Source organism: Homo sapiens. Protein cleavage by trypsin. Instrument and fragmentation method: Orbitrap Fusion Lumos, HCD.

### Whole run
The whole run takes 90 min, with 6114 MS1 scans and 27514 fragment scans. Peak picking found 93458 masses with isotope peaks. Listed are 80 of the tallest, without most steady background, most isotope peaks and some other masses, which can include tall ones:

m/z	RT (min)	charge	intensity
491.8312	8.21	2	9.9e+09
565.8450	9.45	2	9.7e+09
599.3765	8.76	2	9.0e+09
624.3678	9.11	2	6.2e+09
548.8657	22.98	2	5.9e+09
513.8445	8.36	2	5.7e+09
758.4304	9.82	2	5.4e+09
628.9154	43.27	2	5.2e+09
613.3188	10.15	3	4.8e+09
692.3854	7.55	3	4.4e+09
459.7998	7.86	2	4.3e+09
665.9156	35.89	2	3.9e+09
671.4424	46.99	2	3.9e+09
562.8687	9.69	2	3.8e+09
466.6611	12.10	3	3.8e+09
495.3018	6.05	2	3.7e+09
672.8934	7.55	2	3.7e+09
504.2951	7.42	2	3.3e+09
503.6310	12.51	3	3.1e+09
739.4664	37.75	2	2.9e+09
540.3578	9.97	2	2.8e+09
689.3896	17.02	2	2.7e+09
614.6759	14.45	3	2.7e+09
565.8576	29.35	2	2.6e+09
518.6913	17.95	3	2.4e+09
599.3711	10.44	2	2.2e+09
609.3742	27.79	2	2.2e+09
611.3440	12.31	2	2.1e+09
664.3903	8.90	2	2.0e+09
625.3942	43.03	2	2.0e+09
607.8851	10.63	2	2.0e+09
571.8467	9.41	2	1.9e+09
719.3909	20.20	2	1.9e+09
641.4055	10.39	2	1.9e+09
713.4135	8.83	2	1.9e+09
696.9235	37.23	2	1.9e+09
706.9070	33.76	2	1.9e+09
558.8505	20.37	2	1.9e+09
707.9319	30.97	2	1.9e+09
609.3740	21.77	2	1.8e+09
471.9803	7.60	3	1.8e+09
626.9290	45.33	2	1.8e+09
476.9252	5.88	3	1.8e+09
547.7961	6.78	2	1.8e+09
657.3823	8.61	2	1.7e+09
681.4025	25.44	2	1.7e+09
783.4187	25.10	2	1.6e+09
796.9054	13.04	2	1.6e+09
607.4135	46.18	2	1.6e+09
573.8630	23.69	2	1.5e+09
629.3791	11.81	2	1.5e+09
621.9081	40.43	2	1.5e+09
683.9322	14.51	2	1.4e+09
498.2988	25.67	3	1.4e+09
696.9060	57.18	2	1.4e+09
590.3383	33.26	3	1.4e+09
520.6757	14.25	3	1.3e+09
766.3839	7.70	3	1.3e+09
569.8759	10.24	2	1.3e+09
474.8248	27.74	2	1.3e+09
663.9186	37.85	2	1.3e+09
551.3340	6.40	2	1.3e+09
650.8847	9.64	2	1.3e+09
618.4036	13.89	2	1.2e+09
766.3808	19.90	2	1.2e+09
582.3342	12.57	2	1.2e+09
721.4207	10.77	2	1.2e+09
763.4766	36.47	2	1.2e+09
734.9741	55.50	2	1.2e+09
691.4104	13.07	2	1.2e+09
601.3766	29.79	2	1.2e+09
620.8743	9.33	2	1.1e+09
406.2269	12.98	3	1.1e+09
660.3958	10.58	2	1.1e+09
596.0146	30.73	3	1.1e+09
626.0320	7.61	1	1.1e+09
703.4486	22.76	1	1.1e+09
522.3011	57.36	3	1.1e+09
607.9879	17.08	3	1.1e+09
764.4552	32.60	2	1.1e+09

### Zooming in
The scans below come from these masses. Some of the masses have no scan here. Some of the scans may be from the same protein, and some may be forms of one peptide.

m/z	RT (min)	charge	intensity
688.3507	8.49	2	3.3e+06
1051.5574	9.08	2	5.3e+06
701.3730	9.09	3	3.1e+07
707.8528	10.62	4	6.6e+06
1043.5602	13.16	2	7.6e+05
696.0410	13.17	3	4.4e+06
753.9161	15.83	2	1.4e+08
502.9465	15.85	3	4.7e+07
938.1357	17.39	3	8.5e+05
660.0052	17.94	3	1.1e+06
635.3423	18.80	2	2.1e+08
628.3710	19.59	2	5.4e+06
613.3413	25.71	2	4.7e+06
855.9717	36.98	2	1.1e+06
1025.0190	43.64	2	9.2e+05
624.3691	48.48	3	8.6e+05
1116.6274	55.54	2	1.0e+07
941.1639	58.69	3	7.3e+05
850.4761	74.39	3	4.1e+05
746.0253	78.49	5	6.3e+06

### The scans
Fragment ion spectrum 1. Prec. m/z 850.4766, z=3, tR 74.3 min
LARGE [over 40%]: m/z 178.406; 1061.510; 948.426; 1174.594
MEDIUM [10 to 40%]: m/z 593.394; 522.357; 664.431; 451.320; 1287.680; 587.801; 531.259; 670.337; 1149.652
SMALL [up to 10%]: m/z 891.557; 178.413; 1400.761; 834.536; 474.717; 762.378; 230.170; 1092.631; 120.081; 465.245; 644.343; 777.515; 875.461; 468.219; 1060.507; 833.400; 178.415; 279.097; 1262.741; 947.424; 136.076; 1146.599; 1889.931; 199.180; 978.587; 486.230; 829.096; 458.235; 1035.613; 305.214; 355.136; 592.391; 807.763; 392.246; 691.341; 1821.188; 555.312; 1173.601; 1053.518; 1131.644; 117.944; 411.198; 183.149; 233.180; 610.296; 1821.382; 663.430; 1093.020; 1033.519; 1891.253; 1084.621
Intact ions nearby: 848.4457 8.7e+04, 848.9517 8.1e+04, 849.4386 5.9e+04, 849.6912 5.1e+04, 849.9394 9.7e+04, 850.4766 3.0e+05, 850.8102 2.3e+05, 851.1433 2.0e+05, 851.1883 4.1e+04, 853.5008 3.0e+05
Proposed peptides:
1) [TMTpro]-SYDYDLIIIGGGSGGLAAAK[TMTpro] (confidence 0.99)
Matched peaks:
451.320: y1
522.357: y2
593.394: y3
664.431: y4
777.515: y5
834.536: y6
891.557: y7
978.587: y8
1035.613: y9
1092.631: y10
1149.652: y11
1262.741: y12
392.246: b1
555.312: b2
670.337: b3
833.400: b4
948.426: b5
1061.510: b6
1174.594: b7
1287.680: b8
1400.761: b9
1131.644: y11-H2O
1033.519: a6
1146.599: a7
279.097: int. YD
136.076: Y immonium
305.214: cleaved tag

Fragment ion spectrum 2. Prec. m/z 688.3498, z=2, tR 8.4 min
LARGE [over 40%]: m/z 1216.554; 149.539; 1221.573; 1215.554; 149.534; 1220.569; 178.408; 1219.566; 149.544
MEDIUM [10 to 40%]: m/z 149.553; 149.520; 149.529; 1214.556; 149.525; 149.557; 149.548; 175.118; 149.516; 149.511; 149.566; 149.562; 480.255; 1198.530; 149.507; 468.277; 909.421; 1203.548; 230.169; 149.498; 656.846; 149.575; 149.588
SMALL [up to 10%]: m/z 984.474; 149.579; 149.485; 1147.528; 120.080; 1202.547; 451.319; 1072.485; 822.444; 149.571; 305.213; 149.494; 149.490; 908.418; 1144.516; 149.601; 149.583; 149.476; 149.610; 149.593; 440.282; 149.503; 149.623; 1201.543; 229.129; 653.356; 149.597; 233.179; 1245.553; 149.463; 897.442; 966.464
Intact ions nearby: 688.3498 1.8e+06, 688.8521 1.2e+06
Proposed peptides:
1) [TMTpro]-YGQNESFAR (confidence 0.90)
Matched peaks:
175.118: y1
480.255: y4
908.418: y8
468.277: b1
653.356: b3
229.129: y2-NH3
440.282: a1
120.080: F immonium
305.213: cleaved tag

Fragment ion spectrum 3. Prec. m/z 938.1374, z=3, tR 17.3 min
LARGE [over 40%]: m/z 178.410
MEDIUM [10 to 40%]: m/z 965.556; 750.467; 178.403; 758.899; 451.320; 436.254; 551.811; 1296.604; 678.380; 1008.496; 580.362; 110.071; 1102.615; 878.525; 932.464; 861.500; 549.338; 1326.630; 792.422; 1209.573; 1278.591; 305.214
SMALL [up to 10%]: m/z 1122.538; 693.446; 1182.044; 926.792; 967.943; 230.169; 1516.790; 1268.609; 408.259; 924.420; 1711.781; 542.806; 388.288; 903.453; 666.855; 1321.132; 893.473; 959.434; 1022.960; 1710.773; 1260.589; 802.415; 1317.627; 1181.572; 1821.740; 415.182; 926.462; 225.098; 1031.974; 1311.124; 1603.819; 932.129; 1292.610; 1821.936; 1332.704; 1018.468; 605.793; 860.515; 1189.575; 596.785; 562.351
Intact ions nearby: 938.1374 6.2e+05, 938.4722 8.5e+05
Proposed peptides:
1) [TMTpro]-MLENTDNSSPSTEHSQGLEK[TMTpro] (confidence 0.99)
Matched peaks:
451.320: y1
580.362: y2
693.446: y3
750.467: y4
878.525: y5
965.556: y6
1102.615: y7
551.811: y7²⁺
1332.704: y9
666.855: y9²⁺
1516.790: y11
758.899: y11²⁺
1603.819: y12
802.415: y12²⁺
436.254: b1
549.338: b2
678.380: b3
792.422: b4
893.473: b5
1008.496: b6
1122.538: b7
1209.573: b8
1296.604: b9
1710.773: b13
924.420: b14²⁺
967.943: b15²⁺
1031.974: b16²⁺
562.351: y2-H2O
860.515: y5-H2O
861.500: y5-NH3
542.806: y7-H2O²⁺
1278.591: b9-H2O
1022.960: b16-H2O²⁺
408.259: a1
1181.572: a8
1268.609: a9
932.129: precursor-H2O³⁺
932.464: precursor-NH3³⁺
225.098: int. HS
415.182: int. PSTE
110.071: H immonium
305.214: cleaved tag
1711.781: b13 iso1

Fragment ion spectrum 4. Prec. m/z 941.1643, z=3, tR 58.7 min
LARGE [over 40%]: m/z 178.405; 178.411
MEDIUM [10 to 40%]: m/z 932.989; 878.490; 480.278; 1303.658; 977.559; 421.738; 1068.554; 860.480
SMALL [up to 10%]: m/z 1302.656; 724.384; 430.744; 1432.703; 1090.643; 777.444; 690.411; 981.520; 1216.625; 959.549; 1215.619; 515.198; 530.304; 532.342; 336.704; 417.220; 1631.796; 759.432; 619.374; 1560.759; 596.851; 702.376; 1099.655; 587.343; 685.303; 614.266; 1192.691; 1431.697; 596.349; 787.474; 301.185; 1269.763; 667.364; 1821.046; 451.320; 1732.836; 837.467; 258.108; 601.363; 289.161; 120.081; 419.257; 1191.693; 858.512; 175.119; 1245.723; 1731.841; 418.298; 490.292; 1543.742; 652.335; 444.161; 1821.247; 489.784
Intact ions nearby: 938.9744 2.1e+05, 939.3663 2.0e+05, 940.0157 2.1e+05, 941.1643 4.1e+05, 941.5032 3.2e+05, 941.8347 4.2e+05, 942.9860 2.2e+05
Proposed peptides:
1) [TMTpro]-NLSASTVLTAQESFSGSLGHLQNR (confidence 0.99)
Matched peaks:
175.119: y1
289.161: y2
417.220: y3
530.304: y4
667.364: y5
724.384: y6
837.467: y7
981.520: y9
1068.554: y10
1215.619: y11
1302.656: y12
1431.697: y13
1731.841: y16
419.257: b1
532.342: b2
619.374: b3
690.411: b4
777.444: b5
878.490: b6
977.559: b7
1090.643: b8
1191.693: b9
601.363: b3-H2O
759.432: b5-H2O
860.480: b6-H2O
959.549: b7-H2O
120.081: F immonium
1216.625: y11 iso1
1303.658: y12 iso1
1732.836: y16 iso1

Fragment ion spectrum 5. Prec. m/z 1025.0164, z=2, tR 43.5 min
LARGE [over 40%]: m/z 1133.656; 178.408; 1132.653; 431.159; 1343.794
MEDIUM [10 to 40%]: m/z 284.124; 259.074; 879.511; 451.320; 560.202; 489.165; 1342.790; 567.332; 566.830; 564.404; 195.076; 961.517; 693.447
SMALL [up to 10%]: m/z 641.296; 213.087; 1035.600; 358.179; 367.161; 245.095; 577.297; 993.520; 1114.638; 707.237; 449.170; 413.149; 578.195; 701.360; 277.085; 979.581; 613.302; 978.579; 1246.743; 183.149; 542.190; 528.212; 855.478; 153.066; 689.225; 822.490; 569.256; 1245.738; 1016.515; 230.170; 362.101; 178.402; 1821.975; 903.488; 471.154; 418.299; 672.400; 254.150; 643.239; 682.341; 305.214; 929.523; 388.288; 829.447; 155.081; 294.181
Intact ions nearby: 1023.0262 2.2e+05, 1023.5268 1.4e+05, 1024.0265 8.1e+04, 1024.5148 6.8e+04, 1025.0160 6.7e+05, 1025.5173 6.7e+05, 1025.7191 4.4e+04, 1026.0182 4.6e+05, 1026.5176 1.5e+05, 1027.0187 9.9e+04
Proposed peptides:
1) [Acetyl]-SM[Oxidation]PDAM[Oxidation]PLPGVGEELK[TMTpro] (confidence 0.99)
Matched peaks:
451.320: y1
564.404: y2
693.447: y3
822.490: y4
879.511: y5
978.579: y6
1035.600: y7
1132.653: y8
566.830: y8²⁺
1245.738: y9
1342.790: y10
277.085: b2
489.165: b4
560.202: b5
707.237: b6
1114.638: y8-H2O
829.447: y13-H2O²⁺
213.087: b2-CH4SO
259.074: b2-H2O
471.154: b4-H2O
542.190: b5-H2O
643.239: b6-CH4SO
689.225: b6-H2O
155.081: int. PG
245.095: int. M[Oxidation]P
254.150: int. PGV
284.124: int. PDA
358.179: int. M[Oxidation]PL
431.159: int. M[Oxidation]PDA
528.212: int. PDAM[Oxidation]P
569.256: int. PGVGEE
641.296: int. PDAM[Oxidation]PL
305.214: cleaved tag
567.332: y8²⁺ iso1
979.581: y6 iso1
1133.656: y8 iso1
1246.743: y9 iso1

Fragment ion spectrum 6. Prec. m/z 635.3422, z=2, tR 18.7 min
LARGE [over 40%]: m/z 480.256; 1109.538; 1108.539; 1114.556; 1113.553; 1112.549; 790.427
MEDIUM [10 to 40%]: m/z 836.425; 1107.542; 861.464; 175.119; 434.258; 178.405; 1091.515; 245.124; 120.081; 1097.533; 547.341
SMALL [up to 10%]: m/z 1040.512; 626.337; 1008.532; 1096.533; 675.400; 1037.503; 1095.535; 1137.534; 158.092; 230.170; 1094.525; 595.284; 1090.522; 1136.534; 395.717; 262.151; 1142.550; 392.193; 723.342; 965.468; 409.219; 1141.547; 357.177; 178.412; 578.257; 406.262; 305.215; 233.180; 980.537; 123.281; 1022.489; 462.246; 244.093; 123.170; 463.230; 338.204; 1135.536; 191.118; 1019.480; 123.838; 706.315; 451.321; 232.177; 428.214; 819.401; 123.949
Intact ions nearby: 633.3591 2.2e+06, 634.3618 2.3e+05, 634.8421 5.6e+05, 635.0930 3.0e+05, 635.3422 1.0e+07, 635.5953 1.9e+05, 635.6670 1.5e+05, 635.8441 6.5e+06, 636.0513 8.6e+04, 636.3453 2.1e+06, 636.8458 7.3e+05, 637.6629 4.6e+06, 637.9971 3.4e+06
Proposed peptides:
1) [TMTpro]-ELQDAFSR (confidence 0.99)
Matched peaks:
175.119: y1
262.151: y2
409.219: y3
480.256: y4
595.284: y5
723.342: y6
836.425: y7
434.258: b1
547.341: b2
675.400: b3
790.427: b4
861.464: b5
1008.532: b6
158.092: y1-NH3
245.124: y2-NH3
392.193: y3-NH3
462.246: y4-H2O
463.230: y4-NH3
578.257: y5-NH3
706.315: y6-NH3
819.401: y7-NH3
406.262: a1
980.537: a6
626.337: precursor-H2O²⁺
357.177: int. LQD
428.214: int. LQDA
120.081: F immonium
305.215: cleaved tag

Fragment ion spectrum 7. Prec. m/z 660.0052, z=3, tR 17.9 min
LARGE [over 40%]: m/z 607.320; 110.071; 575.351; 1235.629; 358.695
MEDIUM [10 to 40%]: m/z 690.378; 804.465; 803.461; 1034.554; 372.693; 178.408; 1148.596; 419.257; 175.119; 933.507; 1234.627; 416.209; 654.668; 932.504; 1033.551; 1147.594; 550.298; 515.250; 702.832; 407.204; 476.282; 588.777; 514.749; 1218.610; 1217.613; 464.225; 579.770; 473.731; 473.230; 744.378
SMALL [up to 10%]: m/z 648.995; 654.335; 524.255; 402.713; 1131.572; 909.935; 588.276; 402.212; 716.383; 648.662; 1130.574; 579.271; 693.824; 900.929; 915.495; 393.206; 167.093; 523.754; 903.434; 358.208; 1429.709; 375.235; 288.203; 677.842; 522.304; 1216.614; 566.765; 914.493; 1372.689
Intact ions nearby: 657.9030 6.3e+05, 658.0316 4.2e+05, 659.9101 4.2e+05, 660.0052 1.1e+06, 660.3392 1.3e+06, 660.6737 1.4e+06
Proposed peptides:
1) [TMTpro]-NMGHSNTEIDVTSLR (confidence 0.99)
Matched peaks:
175.119: y1
288.203: y2
375.235: y3
476.282: y4
575.351: y5
690.378: y6
803.461: y7
932.504: y8
1033.551: y9
1147.594: y10
1234.627: y11
419.257: b1
550.298: b2
607.320: b3
744.378: b4
372.693: b4²⁺
416.209: b5²⁺
473.230: b6²⁺
523.754: b7²⁺
588.276: b8²⁺
358.208: y3-NH3
914.493: y8-H2O
1130.574: y10-NH3
1216.614: y11-H2O
407.204: b5-H2O²⁺
464.225: b6-H2O²⁺
514.749: b7-H2O²⁺
579.271: b8-H2O²⁺
693.824: b10-NH3²⁺
522.304: a2
716.383: a4
654.335: precursor-NH3³⁺
110.071: H immonium
473.731: b6²⁺ iso1
804.465: y7 iso1
933.507: y8 iso1
1131.572: y10-NH3 iso1

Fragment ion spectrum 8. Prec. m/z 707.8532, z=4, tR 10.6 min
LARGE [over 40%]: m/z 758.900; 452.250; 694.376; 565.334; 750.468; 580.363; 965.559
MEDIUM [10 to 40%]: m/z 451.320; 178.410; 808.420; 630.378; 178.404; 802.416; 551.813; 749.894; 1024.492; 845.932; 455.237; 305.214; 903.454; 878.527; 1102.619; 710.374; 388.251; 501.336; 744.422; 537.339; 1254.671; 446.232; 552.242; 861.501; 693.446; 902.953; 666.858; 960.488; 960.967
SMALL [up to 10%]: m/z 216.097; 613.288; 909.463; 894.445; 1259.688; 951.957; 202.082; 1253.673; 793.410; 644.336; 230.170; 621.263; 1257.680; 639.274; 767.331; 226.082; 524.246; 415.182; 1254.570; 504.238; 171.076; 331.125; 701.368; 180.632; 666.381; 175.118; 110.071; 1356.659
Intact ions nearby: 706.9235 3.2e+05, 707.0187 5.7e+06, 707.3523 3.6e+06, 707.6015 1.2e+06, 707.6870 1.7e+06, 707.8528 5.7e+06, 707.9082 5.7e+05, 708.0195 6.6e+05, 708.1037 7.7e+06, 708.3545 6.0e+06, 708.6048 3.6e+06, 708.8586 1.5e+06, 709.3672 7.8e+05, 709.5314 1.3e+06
Relative to scan 3, the neutral mass is about 15.99 Da heavier. Recurring here: scan 3's y4, y5, y6, y7, y7²⁺, y9²⁺, y11²⁺ and y12²⁺. Shifted by that mass: that scan's b1 to 452.250, b2 to 565.334, b3 to 694.376, b4 to 808.420, b5 to 909.463.
Proposed peptides:
1) [TMTpro]-M[Oxidation]LENTDNSSPSTEHSQGLEK[TMTpro] (confidence 0.99)
Matched peaks:
451.320: y1
580.363: y2
693.446: y3
750.468: y4
878.527: y5
965.559: y6
1102.619: y7
551.813: y7²⁺
666.858: y9²⁺
710.374: y10²⁺
758.900: y11²⁺
802.416: y12²⁺
845.932: y13²⁺
902.953: y14²⁺
452.250: b1
565.334: b2
694.376: b3
808.420: b4
909.463: b5
1024.492: b6
861.501: y5-NH3
701.368: y10-H2O²⁺
749.894: y11-H2O²⁺
793.410: y12-H2O²⁺
894.445: y14-NH3²⁺
951.957: y15-NH3²⁺
501.336: b2-CH4SO
630.378: b3-CH4SO
744.422: b4-CH4SO
537.339: a2
666.381: a3
202.082: int. NS
216.097: int. NT
331.125: int. NTD
415.182: int. PSTE
552.242: int. PSTEH
639.274: int. PSTEHS
110.071: H immonium
305.214: cleaved tag
903.454: y14²⁺ iso1

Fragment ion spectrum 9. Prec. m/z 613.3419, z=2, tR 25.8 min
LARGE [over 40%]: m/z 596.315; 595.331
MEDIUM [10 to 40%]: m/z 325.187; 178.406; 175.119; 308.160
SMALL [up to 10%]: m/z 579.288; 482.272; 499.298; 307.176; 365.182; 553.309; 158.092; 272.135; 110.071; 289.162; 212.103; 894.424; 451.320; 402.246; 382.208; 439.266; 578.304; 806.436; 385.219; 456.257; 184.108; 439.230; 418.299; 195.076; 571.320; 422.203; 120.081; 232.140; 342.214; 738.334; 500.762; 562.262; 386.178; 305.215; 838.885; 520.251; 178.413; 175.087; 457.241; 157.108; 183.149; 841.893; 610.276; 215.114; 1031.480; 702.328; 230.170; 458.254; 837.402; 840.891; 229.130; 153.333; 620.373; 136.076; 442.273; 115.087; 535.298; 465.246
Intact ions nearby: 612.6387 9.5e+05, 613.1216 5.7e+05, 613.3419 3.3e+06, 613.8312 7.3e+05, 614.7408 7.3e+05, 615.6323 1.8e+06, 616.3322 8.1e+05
Proposed peptides: no confident match

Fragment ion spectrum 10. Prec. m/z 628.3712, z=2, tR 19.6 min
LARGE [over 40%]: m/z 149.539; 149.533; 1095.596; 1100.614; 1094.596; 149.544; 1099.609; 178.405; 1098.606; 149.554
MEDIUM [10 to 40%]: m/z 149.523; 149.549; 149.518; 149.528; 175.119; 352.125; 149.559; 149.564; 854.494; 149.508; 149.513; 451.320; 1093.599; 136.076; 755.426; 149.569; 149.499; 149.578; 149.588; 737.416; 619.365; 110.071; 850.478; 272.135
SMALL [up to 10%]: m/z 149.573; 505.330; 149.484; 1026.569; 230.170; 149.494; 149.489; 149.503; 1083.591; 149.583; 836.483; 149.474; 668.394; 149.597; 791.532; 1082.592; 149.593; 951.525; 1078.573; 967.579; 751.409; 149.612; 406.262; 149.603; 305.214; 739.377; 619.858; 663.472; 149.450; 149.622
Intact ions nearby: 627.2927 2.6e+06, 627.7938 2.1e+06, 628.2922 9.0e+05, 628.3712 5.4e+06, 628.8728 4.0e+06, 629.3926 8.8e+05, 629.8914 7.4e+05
Proposed peptides:
1) [TMTpro]-TVYSVINR (confidence 0.90)
Matched peaks:
175.119: y1
751.409: y6
850.478: y7
406.262: b1
505.330: b2
668.394: b3
755.426: b4
854.494: b5
967.579: b6
272.135: y2-NH3
737.416: b4-H2O
836.483: b5-H2O
619.365: precursor-H2O²⁺
619.858: precursor-NH3²⁺
136.076: Y immonium
305.214: cleaved tag

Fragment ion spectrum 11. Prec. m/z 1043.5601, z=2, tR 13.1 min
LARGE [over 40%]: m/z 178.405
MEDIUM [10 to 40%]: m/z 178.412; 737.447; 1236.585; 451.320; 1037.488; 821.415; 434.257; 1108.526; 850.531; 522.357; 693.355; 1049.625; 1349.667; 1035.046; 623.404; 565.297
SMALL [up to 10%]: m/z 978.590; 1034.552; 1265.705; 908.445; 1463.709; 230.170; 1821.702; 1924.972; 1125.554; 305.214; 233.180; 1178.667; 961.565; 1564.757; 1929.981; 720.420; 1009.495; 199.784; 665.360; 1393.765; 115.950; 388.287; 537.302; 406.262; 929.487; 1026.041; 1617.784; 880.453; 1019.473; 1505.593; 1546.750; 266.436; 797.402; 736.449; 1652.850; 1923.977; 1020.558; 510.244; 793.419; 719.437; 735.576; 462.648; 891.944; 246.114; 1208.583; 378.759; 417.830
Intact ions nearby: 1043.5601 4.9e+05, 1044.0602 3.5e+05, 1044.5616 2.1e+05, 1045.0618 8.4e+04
Proposed peptides:
1) [TMTpro]-EMQQSEAQINTAK[TMTpro] (confidence 0.99)
Matched peaks:
451.320: y1
522.357: y2
623.404: y3
737.447: y4
850.531: y5
978.590: y6
1049.625: y7
1178.667: y8
1265.705: y9
1393.765: y10
1652.850: y12
434.257: b1
565.297: b2
693.355: b3
821.415: b4
908.445: b5
1037.488: b6
1108.526: b7
1236.585: b8
1349.667: b9
1463.709: b10
1564.757: b11
719.437: y4-H2O
720.420: y4-NH3
961.565: y6-NH3
1019.473: b6-H2O
1546.750: b11-H2O
1617.784: b12-H2O
406.262: a1
537.302: a2
665.360: a3
793.419: a4
880.453: a5
1009.495: a6
1208.583: a8
1034.552: precursor-H2O²⁺
1035.046: precursor-NH3²⁺
305.214: cleaved tag

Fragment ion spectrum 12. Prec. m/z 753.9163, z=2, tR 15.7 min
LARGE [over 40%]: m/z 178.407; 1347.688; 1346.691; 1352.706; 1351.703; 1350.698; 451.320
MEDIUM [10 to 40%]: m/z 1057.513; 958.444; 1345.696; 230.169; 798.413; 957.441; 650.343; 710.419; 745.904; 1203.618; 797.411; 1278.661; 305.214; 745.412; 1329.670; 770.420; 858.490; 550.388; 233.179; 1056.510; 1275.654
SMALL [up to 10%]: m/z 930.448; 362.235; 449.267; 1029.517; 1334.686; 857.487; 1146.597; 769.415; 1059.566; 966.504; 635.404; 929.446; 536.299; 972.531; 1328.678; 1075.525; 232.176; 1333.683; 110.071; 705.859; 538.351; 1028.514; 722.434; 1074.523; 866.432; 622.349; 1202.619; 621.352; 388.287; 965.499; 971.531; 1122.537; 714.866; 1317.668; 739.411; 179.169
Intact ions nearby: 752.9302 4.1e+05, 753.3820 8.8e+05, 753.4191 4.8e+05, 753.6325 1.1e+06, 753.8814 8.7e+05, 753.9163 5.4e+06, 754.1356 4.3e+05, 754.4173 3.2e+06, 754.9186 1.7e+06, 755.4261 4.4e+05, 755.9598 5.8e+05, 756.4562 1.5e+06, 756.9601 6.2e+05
Proposed peptides:
1) [TMTpro]-GSSNFC[Carbamidomethyl]VK[TMTpro] (confidence 0.99)
Matched peaks:
451.320: y1
550.388: y2
710.419: y3
857.487: y4
971.531: y5
362.235: b1
449.267: b2
536.299: b3
650.343: b4
797.411: b5
957.441: b6
1056.510: b7
622.349: a4
769.415: a5
929.446: a6
1028.514: a7
305.214: cleaved tag

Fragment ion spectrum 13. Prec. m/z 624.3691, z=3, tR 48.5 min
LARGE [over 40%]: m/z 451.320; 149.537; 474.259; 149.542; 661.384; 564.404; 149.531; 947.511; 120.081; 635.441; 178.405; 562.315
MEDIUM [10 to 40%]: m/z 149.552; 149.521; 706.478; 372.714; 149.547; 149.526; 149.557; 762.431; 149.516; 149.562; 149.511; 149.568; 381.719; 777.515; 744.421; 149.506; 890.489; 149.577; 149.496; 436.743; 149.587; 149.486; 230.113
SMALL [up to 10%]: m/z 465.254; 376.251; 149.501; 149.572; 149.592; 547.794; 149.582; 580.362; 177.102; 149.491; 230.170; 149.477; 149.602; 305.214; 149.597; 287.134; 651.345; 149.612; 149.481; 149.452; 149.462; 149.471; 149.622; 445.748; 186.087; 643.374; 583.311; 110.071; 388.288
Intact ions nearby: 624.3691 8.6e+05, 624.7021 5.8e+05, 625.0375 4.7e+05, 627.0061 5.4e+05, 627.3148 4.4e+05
Proposed peptides:
1) [TMTpro]-AGEVTQGFAAALK[TMTpro] (confidence 0.99)
Matched peaks:
451.320: y1
564.404: y2
635.441: y3
706.478: y4
777.515: y5
376.251: b1
562.315: b3
661.384: b4
762.431: b5
890.489: b6
947.511: b7
643.374: b4-H2O
744.421: b5-H2O
287.134: int. TQG
120.081: F immonium
305.214: cleaved tag

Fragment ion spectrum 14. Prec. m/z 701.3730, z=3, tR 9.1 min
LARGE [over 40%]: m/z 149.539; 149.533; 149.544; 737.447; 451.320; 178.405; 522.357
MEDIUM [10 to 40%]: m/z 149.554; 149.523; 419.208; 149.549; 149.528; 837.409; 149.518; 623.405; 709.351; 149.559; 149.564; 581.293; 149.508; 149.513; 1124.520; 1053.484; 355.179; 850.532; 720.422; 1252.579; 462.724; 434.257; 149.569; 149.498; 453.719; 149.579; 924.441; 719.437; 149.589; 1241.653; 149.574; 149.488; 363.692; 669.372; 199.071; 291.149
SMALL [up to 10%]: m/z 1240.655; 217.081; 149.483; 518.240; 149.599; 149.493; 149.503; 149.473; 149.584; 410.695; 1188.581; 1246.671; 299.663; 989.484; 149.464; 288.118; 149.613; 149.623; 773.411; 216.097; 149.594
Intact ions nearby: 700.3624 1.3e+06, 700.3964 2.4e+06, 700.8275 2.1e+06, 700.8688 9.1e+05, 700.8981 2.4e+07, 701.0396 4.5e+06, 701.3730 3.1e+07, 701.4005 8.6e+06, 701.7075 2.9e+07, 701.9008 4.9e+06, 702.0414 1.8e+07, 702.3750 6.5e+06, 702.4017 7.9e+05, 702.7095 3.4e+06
Compared with scan 11, this peptide measures about 15.99 Da heavier. The peaks in common include that scan's b1, y1, y2, y3, y4 and y5. Shifted by that mass: scan 11's b2 to 581.293, b3 to 709.351, b4 to 837.409, b5 to 924.441, b6 to 1053.484.
Proposed peptides:
1) [TMTpro]-EM[Oxidation]QQSEAQINTAK[TMTpro] (confidence 0.99)
Matched peaks:
451.320: y1
522.357: y2
623.405: y3
737.447: y4
850.532: y5
434.257: b1
581.293: b2
709.351: b3
837.409: b4
924.441: b5
1053.484: b6
1124.520: b7
1252.579: b8
719.437: y4-H2O
720.422: y4-NH3
773.411: b4-CH4SO
989.484: b6-CH4SO
1188.581: b8-CH4SO
288.118: int. SEA

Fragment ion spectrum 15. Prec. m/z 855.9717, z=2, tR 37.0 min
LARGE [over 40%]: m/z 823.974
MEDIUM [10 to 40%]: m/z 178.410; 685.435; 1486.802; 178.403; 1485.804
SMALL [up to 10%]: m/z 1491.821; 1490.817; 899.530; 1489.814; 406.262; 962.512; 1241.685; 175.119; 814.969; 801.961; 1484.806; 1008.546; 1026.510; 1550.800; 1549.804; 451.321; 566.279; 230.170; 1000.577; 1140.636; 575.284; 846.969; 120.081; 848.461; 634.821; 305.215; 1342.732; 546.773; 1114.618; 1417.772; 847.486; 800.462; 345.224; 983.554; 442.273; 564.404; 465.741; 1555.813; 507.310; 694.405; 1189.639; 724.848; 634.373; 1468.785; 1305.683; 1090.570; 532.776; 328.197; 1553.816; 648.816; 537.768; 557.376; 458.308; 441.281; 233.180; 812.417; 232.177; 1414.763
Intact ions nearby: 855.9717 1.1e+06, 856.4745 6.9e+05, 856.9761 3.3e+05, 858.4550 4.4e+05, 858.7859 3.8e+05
Proposed peptides:
1) [TMTpro]-TTGM[Oxidation]TVDQVLGIR (confidence 0.99)
Matched peaks:
175.119: y1
345.224: y3
458.308: y4
557.376: y5
685.435: y6
800.462: y7
899.530: y8
1000.577: y9
1305.683: y12
406.262: b1
507.310: b2
812.417: b5
1026.510: b7
328.197: y3-NH3
441.281: y4-NH3
983.554: y9-NH3
1140.636: y11-CH4SO
1241.685: y12-CH4SO
847.486: b6-CH4SO
962.512: b7-CH4SO
1090.570: b8-CH4SO
1189.639: b9-CH4SO
823.974: precursor-CH4SO²⁺
846.969: precursor-H2O²⁺
305.215: cleaved tag

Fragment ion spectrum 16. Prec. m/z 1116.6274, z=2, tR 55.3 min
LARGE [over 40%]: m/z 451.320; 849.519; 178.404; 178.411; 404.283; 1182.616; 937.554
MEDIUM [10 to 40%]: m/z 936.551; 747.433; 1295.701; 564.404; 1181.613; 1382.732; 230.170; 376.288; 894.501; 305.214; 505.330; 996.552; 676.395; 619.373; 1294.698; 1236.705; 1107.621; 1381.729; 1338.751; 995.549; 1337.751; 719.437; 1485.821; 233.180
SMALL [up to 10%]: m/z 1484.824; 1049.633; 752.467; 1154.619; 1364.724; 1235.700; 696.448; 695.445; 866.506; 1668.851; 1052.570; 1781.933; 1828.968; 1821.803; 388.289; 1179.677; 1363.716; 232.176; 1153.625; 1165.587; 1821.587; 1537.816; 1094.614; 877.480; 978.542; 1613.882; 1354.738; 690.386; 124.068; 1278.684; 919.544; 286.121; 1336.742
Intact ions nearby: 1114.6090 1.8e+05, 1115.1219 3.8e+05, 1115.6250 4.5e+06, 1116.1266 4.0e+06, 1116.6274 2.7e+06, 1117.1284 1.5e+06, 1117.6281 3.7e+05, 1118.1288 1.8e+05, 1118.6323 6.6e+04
Proposed peptides: none found
A peptide near this m/z would explain some peaks: [TMTpro]-VTNGAFTGEISPGMIK[TMTpro] [z=2] - y1 451.320, b2 505.330, y2 564.404, b3 619.373, b4 676.395, y3 695.445, b5 747.433, y4 752.467, y5 849.519, b6 894.501, y6 936.551, b7 995.549, y7 1049.633, b8 1052.570, b9 1181.613, y9 1235.700, b10 1294.698, y10 1336.742, b11 1381.729

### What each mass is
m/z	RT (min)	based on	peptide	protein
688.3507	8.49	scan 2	[TMTpro]-YGQNESFAR	TTK
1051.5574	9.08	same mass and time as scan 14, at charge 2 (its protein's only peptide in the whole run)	[TMTpro]-EM[Oxidation]QQSEAQINTAK[TMTpro]	DDX27 (rests on one peptide)
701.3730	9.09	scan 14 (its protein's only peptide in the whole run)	[TMTpro]-EM[Oxidation]QQSEAQINTAK[TMTpro]	DDX27 (rests on one peptide)
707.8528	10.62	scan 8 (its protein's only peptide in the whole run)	[TMTpro]-M[Oxidation]LENTDNSSPSTEHSQGLEK[TMTpro]	ZC3HAV1L (rests on one peptide)
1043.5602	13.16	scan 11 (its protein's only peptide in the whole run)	[TMTpro]-EMQQSEAQINTAK[TMTpro]	DDX27 (rests on one peptide)
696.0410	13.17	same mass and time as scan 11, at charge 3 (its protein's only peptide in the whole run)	[TMTpro]-EMQQSEAQINTAK[TMTpro]	DDX27 (rests on one peptide)
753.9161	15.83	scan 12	[TMTpro]-GSSNFC[Carbamidomethyl]VK[TMTpro]	AHCYL1
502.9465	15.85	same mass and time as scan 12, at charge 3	[TMTpro]-GSSNFC[Carbamidomethyl]VK[TMTpro]	AHCYL1
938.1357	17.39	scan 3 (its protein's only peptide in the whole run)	[TMTpro]-MLENTDNSSPSTEHSQGLEK[TMTpro]	ZC3HAV1L (rests on one peptide)
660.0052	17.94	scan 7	[TMTpro]-NMGHSNTEIDVTSLR	AHCYL1
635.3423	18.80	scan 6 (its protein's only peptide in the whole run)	[TMTpro]-ELQDAFSR	EBNA1BP2 (rests on one peptide)
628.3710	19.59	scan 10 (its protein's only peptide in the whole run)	[TMTpro]-TVYSVINR	GALNT13 (rests on one peptide)
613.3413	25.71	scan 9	unknown	-
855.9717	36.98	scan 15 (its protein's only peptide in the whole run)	[TMTpro]-TTGM[Oxidation]TVDQVLGIR	CEP290 (rests on one peptide)
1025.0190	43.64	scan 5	[Acetyl]-SM[Oxidation]PDAM[Oxidation]PLPGVGEELK[TMTpro]	AHCYL1
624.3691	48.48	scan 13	[TMTpro]-AGEVTQGFAAALK[TMTpro]	TXNRD1
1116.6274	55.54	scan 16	unknown	-
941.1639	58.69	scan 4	[TMTpro]-NLSASTVLTAQESFSGSLGHLQNR	TTK
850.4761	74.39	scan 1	[TMTpro]-SYDYDLIIIGGGSGGLAAAK[TMTpro]	TXNRD1
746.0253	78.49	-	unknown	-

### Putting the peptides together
- Scans 1 and 13: 2 peptides of Thioredoxin reductase 1, cytoplasmic (TXNRD1, Q16881). These scans cover residues 160-179 and 595-607 of its 649 residues.
- Scans 2 and 4: 2 peptides of Dual specificity protein kinase TTK (TTK, P33981). These scans cover residues 103-111 and 202-225 of its 857 residues.
- Scans 5, 7 and 12: 3 peptides of S-adenosylhomocysteine hydrolase-like protein 1 (AHCYL1, O43865). These scans cover residues 2-17, 101-108 and 396-410 of its 530 residues.